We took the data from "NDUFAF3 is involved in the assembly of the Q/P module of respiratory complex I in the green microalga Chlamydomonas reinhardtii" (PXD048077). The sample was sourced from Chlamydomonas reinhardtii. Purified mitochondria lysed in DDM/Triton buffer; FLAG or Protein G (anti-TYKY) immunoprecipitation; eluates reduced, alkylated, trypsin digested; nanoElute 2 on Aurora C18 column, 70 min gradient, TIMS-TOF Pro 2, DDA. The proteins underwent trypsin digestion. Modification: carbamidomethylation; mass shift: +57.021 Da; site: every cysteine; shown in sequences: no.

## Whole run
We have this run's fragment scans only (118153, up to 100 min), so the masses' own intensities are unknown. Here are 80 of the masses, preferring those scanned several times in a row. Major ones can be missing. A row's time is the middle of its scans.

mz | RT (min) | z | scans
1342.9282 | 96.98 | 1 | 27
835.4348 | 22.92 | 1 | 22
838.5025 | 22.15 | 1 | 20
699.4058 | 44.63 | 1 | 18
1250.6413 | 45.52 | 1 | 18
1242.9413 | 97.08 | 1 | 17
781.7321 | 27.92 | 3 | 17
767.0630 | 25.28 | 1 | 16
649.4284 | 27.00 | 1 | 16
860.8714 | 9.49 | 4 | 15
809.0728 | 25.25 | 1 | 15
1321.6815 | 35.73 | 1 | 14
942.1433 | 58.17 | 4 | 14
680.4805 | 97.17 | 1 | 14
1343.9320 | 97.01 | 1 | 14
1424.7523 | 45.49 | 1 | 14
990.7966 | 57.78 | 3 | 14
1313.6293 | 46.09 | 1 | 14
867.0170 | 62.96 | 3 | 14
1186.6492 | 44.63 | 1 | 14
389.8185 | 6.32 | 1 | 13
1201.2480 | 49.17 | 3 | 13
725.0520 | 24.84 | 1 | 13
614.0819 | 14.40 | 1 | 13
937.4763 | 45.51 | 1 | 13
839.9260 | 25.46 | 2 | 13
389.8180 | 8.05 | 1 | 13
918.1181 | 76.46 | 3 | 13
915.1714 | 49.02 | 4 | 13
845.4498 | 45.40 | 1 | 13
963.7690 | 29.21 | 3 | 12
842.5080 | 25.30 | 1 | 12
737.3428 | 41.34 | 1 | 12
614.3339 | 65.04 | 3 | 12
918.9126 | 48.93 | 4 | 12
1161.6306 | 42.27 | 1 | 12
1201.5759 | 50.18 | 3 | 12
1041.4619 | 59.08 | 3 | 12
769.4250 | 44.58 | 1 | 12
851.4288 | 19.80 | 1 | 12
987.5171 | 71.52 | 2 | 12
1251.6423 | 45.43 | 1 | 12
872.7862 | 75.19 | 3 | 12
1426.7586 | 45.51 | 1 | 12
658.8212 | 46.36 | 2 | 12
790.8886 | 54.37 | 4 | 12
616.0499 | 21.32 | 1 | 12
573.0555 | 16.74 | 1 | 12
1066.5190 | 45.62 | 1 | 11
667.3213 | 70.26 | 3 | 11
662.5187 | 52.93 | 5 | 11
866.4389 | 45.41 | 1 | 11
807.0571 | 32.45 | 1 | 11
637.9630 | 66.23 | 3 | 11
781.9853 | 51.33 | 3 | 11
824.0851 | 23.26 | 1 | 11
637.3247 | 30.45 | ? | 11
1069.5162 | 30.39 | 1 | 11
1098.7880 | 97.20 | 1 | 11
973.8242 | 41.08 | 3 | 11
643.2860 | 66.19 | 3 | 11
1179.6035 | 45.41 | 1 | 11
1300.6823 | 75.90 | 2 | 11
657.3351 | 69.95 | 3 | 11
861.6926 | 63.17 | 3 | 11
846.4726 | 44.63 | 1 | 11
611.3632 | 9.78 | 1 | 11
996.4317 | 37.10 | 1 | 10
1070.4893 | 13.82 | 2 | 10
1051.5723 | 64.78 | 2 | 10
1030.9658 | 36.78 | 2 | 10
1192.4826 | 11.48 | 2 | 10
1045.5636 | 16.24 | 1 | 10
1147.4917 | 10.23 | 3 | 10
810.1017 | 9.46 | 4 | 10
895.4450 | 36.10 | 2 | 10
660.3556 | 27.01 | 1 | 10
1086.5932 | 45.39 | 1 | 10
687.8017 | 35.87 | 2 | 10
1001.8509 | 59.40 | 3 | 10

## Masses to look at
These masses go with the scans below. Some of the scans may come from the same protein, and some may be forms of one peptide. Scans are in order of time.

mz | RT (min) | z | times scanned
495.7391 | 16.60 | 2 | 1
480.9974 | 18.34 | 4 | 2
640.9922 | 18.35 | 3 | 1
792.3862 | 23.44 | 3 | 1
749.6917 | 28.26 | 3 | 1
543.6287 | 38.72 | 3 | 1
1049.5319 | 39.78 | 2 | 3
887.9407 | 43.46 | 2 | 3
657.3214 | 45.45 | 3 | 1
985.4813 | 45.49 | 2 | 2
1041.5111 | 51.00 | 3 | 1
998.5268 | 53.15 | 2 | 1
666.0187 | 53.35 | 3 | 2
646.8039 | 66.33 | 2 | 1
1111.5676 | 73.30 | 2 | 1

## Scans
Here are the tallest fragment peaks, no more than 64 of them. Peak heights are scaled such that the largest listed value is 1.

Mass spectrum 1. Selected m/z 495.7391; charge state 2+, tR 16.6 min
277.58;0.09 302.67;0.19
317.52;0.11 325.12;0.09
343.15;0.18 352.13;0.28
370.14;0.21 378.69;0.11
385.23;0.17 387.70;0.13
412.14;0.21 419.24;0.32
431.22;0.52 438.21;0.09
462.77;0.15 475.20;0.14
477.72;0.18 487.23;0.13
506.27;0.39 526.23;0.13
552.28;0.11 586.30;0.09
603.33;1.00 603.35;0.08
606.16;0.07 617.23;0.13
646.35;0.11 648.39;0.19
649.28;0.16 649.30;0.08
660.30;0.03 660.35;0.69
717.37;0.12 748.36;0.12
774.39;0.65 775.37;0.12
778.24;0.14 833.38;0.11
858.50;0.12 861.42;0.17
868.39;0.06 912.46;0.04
Assignment: ESGGGPSLMR
ID confidence: secure
Protein: WW domain-containing protein (CHLRE_09g408700v5, A0A2K3DFH5)
Fragment ions: b5-H2O (370.14), y8-H2O^2 (378.69), y8^2 (387.70), y3 (419.24), y9^2 (431.22), y4 (506.27), y5-NH3 (586.30), y5 (603.33), y6 (660.35), y7 (717.37), y8 (774.39), y9 (861.42)

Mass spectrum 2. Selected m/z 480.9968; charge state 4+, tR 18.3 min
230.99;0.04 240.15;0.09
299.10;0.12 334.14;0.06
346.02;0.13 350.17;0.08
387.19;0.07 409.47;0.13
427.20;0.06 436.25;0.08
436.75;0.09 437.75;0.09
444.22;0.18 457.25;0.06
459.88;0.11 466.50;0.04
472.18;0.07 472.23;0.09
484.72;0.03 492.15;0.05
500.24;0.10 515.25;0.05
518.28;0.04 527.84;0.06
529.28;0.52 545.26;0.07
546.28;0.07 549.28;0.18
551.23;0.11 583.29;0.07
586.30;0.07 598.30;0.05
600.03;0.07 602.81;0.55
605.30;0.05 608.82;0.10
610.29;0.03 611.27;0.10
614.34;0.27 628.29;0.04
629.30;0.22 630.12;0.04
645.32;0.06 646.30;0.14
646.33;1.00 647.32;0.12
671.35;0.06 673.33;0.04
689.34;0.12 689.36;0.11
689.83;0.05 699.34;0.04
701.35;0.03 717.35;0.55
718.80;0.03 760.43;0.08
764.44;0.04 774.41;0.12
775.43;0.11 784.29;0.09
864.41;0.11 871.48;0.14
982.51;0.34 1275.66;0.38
Assignment: RTGETTAFGEPKPGPYGR
ID confidence: probable
Protein: WW domain-containing protein (CHLRE_09g408700v5, A0A2K3DFH5)
Fragment ions: b2-H2O (240.15), int(FGE) (334.14), b7-H2O^2 (350.17), b4-NH3 (427.20), y8^2 (436.25), b4 (444.22), y10^2 (529.28), y5 (549.28), y11^2 (602.81), b6-H2O (628.29), y6-NH3 (629.30), b6 (646.33), a7 (689.36), b7-H2O (699.34), b7 (717.35), y7 (774.41), b8 (864.41), y8 (871.48), y9-H2O (982.51), b12 (1275.66)

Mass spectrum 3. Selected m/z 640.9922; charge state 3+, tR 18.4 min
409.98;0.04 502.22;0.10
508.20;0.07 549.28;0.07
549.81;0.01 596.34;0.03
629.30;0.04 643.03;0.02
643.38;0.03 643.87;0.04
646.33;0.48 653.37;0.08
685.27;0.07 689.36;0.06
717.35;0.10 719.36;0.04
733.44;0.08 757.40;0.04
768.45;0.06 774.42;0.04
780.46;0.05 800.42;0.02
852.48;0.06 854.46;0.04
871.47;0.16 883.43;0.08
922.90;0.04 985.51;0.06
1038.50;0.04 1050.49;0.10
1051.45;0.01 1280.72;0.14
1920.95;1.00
The same neutral mass as scan 2, at another charge and at about the same time. Shared peaks include scan 2's b6, b7, y5, y7 and y8.
Assignment: RTGETTAFGEPKPGPYGR
ID confidence: probable
Protein: WW domain-containing protein (CHLRE_09g408700v5, A0A2K3DFH5)
Fragment ions: y5 (549.28), b6-NH3 (629.30), b6 (646.33), a7 (689.36), b7 (717.35), y7-NH3 (757.40), y7 (774.42), y8-NH3 (854.46), y8 (871.47), b10 (1050.49), parent (1920.95)

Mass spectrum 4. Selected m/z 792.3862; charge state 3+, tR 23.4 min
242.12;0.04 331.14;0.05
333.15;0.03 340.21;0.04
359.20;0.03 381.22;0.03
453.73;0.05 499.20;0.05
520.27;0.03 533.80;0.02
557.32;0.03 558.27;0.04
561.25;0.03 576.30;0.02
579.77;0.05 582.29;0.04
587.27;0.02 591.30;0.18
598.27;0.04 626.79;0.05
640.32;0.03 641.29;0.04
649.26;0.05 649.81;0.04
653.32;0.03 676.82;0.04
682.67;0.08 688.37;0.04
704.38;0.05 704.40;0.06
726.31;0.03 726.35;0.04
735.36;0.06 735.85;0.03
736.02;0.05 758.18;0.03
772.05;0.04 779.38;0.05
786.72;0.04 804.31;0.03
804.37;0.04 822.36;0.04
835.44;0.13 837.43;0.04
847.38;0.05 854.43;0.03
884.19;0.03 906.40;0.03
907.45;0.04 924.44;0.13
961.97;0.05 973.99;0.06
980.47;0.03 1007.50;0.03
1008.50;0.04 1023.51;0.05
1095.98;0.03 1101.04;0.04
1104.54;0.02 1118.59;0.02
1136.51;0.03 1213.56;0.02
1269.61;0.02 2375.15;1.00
Assignment: AVCVVHNETTTGVTSDIAGCRK
ID confidence: probable
Protein: Aminotransferase class V domain-containing protein (CHLRE_01g005150v5, A8JFY9)
Fragment ions: b3 (331.14), y8^2 (453.73), y4 (520.27), y11^2 (582.29), y5 (591.30), b11-NH3^2 (598.27), b12-NH3^2 (626.79), y6 (704.38), b14-H2O^2 (726.35), b14^2 (735.36), parent-NH3^3 (786.72), y9 (1007.50), parent (2375.15)

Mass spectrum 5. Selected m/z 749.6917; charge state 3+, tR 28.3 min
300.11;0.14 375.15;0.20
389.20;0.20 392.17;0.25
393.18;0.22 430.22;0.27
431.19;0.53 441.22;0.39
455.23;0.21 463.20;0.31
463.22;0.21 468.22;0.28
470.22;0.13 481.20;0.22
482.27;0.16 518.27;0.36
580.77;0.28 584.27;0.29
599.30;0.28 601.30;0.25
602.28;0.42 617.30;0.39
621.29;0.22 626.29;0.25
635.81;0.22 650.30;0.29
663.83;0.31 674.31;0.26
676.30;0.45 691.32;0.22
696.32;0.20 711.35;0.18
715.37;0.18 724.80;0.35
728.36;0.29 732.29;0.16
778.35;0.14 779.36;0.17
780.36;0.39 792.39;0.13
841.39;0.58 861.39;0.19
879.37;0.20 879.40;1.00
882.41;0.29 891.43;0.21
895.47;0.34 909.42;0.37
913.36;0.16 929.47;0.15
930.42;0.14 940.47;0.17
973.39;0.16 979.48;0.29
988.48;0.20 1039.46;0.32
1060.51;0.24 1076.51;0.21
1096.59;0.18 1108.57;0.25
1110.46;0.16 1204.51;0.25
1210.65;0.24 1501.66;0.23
Assignment: AVCVVHNETTTGVTSDIAGCR
ID confidence: probable
Protein: Aminotransferase class V domain-containing protein (CHLRE_01g005150v5, A8JFY9)
Fragment ions: y3-NH3 (375.15), y3 (392.17), b4 (430.22), y4 (463.20), b12-H2O^2 (626.29), y6 (691.32), y7 (778.35), y8-H2O (861.39), y8 (879.40), b8-H2O (891.43), b8 (909.42)

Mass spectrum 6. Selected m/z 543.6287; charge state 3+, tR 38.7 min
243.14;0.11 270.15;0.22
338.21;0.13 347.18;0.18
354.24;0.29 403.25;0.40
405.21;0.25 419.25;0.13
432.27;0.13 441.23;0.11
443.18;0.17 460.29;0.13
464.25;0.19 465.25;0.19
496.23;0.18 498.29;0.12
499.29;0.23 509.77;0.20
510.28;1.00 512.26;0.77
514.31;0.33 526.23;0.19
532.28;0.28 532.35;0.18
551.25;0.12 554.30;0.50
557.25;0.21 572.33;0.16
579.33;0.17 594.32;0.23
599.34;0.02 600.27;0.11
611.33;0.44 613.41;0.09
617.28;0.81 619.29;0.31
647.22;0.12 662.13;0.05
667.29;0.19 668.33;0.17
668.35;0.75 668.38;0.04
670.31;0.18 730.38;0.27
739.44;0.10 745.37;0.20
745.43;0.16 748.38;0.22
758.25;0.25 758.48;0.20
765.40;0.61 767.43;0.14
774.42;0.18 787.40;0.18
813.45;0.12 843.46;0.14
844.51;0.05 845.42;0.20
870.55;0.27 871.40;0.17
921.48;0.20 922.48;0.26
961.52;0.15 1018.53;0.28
Assignment: NHLFVPGPVNIHER
ID confidence: secure
Protein: Aminotransferase class V domain-containing protein (CHLRE_01g005150v5, A8JFY9)
Fragment ions: b3-H2O (347.18), y3 (441.23), int(PGPVN) (465.25), y9^2 (509.77), b4 (512.26), y4 (554.30), b5 (611.33), y5 (668.35), b7-NH3 (748.38), b7 (765.40), y6 (767.43), b8-NH3 (845.42), y8 (921.48), b9 (961.52), y9 (1018.53)

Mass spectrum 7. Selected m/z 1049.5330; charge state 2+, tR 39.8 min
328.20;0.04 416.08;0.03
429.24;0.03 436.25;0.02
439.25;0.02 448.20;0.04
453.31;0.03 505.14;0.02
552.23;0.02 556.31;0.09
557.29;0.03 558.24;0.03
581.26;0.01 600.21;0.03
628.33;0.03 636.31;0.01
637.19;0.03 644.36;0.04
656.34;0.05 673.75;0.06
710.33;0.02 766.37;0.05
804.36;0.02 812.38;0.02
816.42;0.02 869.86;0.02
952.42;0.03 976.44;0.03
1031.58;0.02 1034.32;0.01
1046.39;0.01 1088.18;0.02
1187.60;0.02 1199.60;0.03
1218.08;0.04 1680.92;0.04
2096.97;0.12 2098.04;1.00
Assignment: KAQLDPEELEEATGQGVGAR
ID confidence: probable
Protein: WW domain-containing protein (CHLRE_09g408700v5, A0A2K3DFH5)
Fragment ions: b3 (328.20), b5 (556.31), y7 (644.36), y9 (816.42), y12 (1187.60), parent (2098.04)

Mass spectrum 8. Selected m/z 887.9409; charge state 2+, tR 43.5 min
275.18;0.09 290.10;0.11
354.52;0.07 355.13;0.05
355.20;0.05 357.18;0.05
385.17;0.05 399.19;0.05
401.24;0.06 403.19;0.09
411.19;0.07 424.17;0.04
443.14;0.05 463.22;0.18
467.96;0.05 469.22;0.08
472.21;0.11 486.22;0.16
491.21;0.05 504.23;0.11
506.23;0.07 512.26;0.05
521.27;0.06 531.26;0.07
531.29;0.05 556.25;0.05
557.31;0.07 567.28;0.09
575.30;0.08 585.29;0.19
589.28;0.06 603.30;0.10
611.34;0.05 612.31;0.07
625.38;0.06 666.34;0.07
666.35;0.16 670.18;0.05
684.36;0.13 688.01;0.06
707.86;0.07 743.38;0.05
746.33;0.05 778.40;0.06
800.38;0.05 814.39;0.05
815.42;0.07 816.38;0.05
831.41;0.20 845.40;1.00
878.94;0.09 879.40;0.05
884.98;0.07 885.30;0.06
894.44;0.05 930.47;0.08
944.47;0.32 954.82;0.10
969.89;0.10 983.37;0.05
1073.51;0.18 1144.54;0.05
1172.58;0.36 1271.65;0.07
Assignment: SDSLTVVEVPEGVDSNK
ID confidence: secure
Protein: Aminotransferase class V domain-containing protein (CHLRE_01g005150v5, A8JFY9)
Fragment ions: b3 (290.10), b4-H2O (385.17), int(SLTV) (401.24), y4 (463.22), b5-H2O (486.22), b5 (504.23), a6 (575.30), b6-H2O (585.29), b6 (603.30), b7-H2O (684.36), y14^2 (743.38), y15-NH3^2 (778.40), b8 (831.41), y8 (845.40), parent-H2O^2 (878.94), b9 (930.47), y9 (944.47), y10 (1073.51), y11 (1172.58), y12 (1271.65)

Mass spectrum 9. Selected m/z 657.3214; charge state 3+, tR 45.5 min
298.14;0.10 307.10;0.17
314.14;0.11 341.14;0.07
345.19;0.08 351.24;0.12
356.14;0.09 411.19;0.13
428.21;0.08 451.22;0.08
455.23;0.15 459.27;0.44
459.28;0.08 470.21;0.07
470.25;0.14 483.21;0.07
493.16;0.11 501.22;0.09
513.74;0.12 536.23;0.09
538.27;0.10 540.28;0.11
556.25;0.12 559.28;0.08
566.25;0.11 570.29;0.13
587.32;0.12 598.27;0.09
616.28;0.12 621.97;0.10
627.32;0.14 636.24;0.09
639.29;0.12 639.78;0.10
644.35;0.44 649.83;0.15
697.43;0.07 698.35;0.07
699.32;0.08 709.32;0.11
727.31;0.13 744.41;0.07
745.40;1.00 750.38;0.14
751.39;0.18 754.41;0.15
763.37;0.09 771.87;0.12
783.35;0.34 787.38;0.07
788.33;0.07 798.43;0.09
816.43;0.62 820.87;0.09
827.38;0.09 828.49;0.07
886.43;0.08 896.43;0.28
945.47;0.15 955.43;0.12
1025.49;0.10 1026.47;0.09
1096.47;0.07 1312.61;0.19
Assignment: AQLDPEELEEATGQGVGAR
ID confidence: secure
Protein: WW domain-containing protein (CHLRE_09g408700v5, A0A2K3DFH5)
Fragment ions: b4-NH3 (411.19), b4 (428.21), y5 (459.27), int(EELE) (501.22), y6-NH3 (570.29), y6 (587.32), int(PEELE) (598.27), y7-NH3 (627.32), y7 (644.35), y13-H2O^2 (649.83), int(PEELEE) (727.31), y8 (745.40), y15-NH3^2 (763.37), y15^2 (771.87), b7 (783.35), y9-H2O (798.43), y9 (816.43), y16-NH3^2 (820.87), b8 (896.43), y10 (945.47), b9 (1025.49)

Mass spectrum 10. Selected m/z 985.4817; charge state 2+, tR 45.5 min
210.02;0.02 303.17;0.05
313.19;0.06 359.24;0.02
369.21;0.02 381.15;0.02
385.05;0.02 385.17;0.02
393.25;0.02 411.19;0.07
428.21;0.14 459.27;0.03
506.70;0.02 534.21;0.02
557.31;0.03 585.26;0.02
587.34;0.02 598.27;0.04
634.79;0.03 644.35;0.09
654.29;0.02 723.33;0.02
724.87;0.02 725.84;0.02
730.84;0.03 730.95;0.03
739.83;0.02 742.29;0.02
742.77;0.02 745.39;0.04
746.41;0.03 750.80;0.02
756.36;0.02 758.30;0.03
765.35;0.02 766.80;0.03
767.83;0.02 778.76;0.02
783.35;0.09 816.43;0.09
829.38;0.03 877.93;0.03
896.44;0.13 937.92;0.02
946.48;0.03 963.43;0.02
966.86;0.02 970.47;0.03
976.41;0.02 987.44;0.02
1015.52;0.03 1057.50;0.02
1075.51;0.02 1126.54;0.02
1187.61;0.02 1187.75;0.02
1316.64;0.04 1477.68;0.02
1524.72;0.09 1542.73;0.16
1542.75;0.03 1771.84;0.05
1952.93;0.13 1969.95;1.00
The same neutral mass as scan 9, at another charge and at about the same time. The peaks in common include that scan's b4, b7, b8, y5, y7, y8 and y9.
Assignment: AQLDPEELEEATGQGVGAR
ID confidence: secure
Protein: WW domain-containing protein (CHLRE_09g408700v5, A0A2K3DFH5)
Fragment ions: y3 (303.17), b4-NH3 (411.19), b4 (428.21), y5 (459.27), y6 (587.34), int(PEELE) (598.27), y7 (644.35), y8 (745.39), b7-H2O (765.35), b7 (783.35), y9 (816.43), y16^2 (829.38), b8 (896.44), y11-NH3 (1057.50), y12 (1187.61), y13 (1316.64), y15-H2O (1524.72), y15 (1542.73), parent (1969.95)

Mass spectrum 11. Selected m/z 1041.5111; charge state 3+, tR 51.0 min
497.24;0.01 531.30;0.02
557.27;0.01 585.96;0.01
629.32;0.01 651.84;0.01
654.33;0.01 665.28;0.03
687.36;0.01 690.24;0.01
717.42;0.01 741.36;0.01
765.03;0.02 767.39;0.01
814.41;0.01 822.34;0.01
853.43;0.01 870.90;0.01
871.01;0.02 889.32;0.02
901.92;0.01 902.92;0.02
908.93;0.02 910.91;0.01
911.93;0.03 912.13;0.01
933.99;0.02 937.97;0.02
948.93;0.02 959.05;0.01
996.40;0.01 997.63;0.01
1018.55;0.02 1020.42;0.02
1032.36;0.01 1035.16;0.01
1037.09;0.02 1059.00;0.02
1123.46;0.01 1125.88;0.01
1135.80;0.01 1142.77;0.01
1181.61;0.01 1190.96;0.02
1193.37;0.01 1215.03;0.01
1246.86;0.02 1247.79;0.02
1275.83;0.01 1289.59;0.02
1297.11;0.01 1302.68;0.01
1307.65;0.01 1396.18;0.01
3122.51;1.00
Assignment: PSGSEPGKLPAASQPDDDAPSTSAAASVGWLR
ID confidence: uncertain
Protein: WW domain-containing protein (CHLRE_09g408700v5, A0A2K3DFH5), if the peptide is right
Fragment ions: y4 (531.30), y13^2 (651.84), b14^2 (654.33), y14^2 (687.36), y6 (717.42), b9 (853.43), b19-H2O^2 (901.92), b19^2 (910.91), y13 (1302.68), b14 (1307.65), parent (3122.51)

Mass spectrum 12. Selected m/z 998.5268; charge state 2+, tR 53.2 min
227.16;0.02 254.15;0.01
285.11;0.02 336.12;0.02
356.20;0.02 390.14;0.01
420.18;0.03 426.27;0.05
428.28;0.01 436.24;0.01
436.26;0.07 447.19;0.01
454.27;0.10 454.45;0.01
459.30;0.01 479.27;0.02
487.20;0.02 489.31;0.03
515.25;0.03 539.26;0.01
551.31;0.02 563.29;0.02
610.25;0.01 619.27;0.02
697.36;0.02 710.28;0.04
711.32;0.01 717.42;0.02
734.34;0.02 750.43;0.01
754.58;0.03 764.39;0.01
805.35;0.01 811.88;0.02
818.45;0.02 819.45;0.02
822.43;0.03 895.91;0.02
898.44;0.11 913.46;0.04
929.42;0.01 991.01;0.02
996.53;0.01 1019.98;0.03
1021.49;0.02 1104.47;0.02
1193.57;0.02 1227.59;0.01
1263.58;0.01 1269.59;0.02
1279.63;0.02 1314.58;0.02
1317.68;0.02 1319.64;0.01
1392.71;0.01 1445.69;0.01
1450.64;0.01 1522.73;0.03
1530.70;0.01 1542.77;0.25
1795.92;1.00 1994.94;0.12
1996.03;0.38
Assignment: TVPGVPQPDTWTEVVDKK
ID confidence: probable
Protein: WW domain-containing protein (CHLRE_09g408700v5, A0A2K3DFH5)
Fragment ions: int(VPG) (254.15), a5 (426.27), b5-H2O (436.26), b5 (454.27), y4 (489.31), b6 (551.31), y6 (717.42), y7 (818.45), b12 (1279.63), y11 (1317.68), y13 (1542.77), y16 (1795.92), parent (1996.03)

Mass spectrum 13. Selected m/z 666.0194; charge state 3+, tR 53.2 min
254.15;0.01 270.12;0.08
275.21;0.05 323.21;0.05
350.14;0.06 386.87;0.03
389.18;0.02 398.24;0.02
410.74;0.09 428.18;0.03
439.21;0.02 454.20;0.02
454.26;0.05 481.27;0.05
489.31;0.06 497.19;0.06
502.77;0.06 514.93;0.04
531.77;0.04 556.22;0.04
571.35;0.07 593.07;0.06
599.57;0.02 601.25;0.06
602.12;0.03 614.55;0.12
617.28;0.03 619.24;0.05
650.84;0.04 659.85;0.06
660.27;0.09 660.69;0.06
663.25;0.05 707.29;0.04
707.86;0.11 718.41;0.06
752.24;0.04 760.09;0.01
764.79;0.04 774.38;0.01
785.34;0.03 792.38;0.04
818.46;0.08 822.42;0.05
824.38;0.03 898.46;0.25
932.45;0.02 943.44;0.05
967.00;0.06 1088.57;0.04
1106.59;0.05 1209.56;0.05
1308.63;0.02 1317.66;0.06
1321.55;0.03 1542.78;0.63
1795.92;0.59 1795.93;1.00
Same neutral mass as scan 12, at another charge and at about the same time. The peaks in common include scan 12's b5, y4, y7, y11, y13 and y16.
Assignment: TVPGVPQPDTWTEVVDKK
ID confidence: probable
Protein: WW domain-containing protein (CHLRE_09g408700v5, A0A2K3DFH5)
Fragment ions: int(VPG) (254.15), y2 (275.21), int(TWT) (389.18), b5 (454.26), y4 (489.31), y8^2 (502.77), y5-NH3 (571.35), y7 (818.46), y16^2 (898.46), y9-NH3 (1088.57), y11 (1317.66), y13 (1542.78), y16 (1795.92)

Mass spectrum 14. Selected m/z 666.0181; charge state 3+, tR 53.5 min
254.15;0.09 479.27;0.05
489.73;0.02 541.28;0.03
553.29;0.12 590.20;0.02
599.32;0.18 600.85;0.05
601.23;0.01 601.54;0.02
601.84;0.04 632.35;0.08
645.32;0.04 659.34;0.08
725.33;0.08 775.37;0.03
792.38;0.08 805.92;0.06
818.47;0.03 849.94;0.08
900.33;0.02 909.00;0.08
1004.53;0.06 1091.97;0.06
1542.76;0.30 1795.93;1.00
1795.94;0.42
The same precursor as scan 13 and at about the same time. The peaks in common include that scan's y7, y13 and y16.
Assignment: TVPGVPQPDTWTEVVDKK
ID confidence: probable
Protein: WW domain-containing protein (CHLRE_09g408700v5, A0A2K3DFH5)
Fragment ions: int(VPG) (254.15), y9^2 (553.29), y11^2 (659.34), int(PQPDTW) (725.33), y7 (818.47), y15^2 (849.94), y8 (1004.53), y13 (1542.76), y16 (1795.93)

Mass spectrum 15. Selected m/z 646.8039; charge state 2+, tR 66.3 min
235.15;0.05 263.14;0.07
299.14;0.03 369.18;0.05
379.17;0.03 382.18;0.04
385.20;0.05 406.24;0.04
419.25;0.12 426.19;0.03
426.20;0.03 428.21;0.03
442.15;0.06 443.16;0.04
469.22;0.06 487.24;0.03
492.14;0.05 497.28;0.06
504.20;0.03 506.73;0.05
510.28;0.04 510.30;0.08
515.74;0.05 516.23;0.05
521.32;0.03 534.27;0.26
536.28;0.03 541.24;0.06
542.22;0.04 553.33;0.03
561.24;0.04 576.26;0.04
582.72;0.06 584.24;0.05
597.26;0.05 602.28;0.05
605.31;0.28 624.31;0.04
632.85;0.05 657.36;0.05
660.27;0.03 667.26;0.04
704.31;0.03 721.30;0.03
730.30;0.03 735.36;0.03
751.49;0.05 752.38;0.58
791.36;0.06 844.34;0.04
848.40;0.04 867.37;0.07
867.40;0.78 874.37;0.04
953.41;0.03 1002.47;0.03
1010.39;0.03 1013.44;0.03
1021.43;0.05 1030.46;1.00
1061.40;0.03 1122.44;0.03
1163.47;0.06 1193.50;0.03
Assignment: VYYDFADMLR
ID confidence: secure
Protein: Aminotransferase class V domain-containing protein (CHLRE_01g005150v5, A8JFY9)
Fragment ions: a2 (235.15), b2 (263.14), y3 (419.25), b3 (426.20), y8-H2O^2 (506.73), y8^2 (515.74), y4 (534.27), b4 (541.24), y9^2 (597.26), y5 (605.31), y6-NH3 (735.36), y6 (752.38), y7 (867.40), b7 (874.37), y8-NH3 (1013.44), y8 (1030.46)

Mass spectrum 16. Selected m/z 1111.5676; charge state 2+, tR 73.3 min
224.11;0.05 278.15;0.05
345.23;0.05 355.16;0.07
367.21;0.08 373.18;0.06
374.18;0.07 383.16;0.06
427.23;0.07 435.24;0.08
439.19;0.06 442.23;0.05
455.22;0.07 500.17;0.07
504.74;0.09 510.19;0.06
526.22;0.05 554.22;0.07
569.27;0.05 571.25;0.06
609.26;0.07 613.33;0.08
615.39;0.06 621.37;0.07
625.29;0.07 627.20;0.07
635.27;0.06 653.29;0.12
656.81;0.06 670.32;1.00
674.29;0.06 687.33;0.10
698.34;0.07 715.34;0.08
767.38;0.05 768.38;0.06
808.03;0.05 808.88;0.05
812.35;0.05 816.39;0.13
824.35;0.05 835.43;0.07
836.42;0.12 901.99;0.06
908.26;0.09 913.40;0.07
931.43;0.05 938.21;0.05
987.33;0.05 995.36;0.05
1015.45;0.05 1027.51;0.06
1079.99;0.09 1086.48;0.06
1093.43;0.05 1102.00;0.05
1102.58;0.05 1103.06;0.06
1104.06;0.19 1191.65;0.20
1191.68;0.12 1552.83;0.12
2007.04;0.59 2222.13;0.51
Assignment: TNPSGNVPYTPCLSLLYGLR
ID confidence: probable
Protein: Aminotransferase class V domain-containing protein (CHLRE_01g005150v5, A8JFY9)
Fragment ions: y3 (345.23), b4-NH3 (383.16), b5-H2O (439.19), b6-NH3 (554.22), b6 (571.25), y5 (621.37), b7-NH3 (653.29), b7 (670.32), b8 (767.38), b9-NH3 (913.40), parent-H2O^2 (1102.58), parent-NH3^2 (1103.06), y10 (1191.65), y13 (1552.83), y18 (2007.04), parent (2222.13)

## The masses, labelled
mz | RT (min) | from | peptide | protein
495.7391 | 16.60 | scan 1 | ESGGGPSLMR | WW domain-containing protein (A0A2K3DFH5)
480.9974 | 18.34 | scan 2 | RTGETTAFGEPKPGPYGR | WW domain-containing protein (A0A2K3DFH5)
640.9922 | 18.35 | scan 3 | RTGETTAFGEPKPGPYGR | WW domain-containing protein (A0A2K3DFH5)
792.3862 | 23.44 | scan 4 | AVCVVHNETTTGVTSDIAGCRK | Aminotransferase class V domain-containing protein (A8JFY9)
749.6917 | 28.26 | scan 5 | AVCVVHNETTTGVTSDIAGCR | Aminotransferase class V domain-containing protein (A8JFY9)
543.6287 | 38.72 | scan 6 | NHLFVPGPVNIHER | Aminotransferase class V domain-containing protein (A8JFY9)
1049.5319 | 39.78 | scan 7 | KAQLDPEELEEATGQGVGAR | WW domain-containing protein (A0A2K3DFH5)
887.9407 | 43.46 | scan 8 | SDSLTVVEVPEGVDSNK | Aminotransferase class V domain-containing protein (A8JFY9)
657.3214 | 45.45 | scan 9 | AQLDPEELEEATGQGVGAR | WW domain-containing protein (A0A2K3DFH5)
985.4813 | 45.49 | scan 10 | AQLDPEELEEATGQGVGAR | WW domain-containing protein (A0A2K3DFH5)
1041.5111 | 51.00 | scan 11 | PSGSEPGKLPAASQPDDDAPSTSAAASVGWLR (uncertain) | WW domain-containing protein (A0A2K3DFH5), if the peptide is right
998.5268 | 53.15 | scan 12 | TVPGVPQPDTWTEVVDKK | WW domain-containing protein (A0A2K3DFH5)
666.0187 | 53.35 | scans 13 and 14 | TVPGVPQPDTWTEVVDKK | WW domain-containing protein (A0A2K3DFH5)
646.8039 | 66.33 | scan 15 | VYYDFADMLR | Aminotransferase class V domain-containing protein (A8JFY9)
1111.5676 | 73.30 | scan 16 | TNPSGNVPYTPCLSLLYGLR | Aminotransferase class V domain-containing protein (A8JFY9)

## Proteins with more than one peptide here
- Scans 1, 2, 3, 7, 9, 10, 12, 13 and 14: 5 peptides of WW domain-containing protein (CHLRE_09g408700v5, A0A2K3DFH5). These scans cover residues 101-118, 128-165 and 180-189 of its 214 residues. Scan 11 may belong here too.
- Scans 4, 5, 6, 8, 15 and 16: 6 peptides of Aminotransferase class V domain-containing protein (CHLRE_01g005150v5, A8JFY9). These scans cover residues 53-66, 183-204, 273-302 and 348-364 of its 448 residues.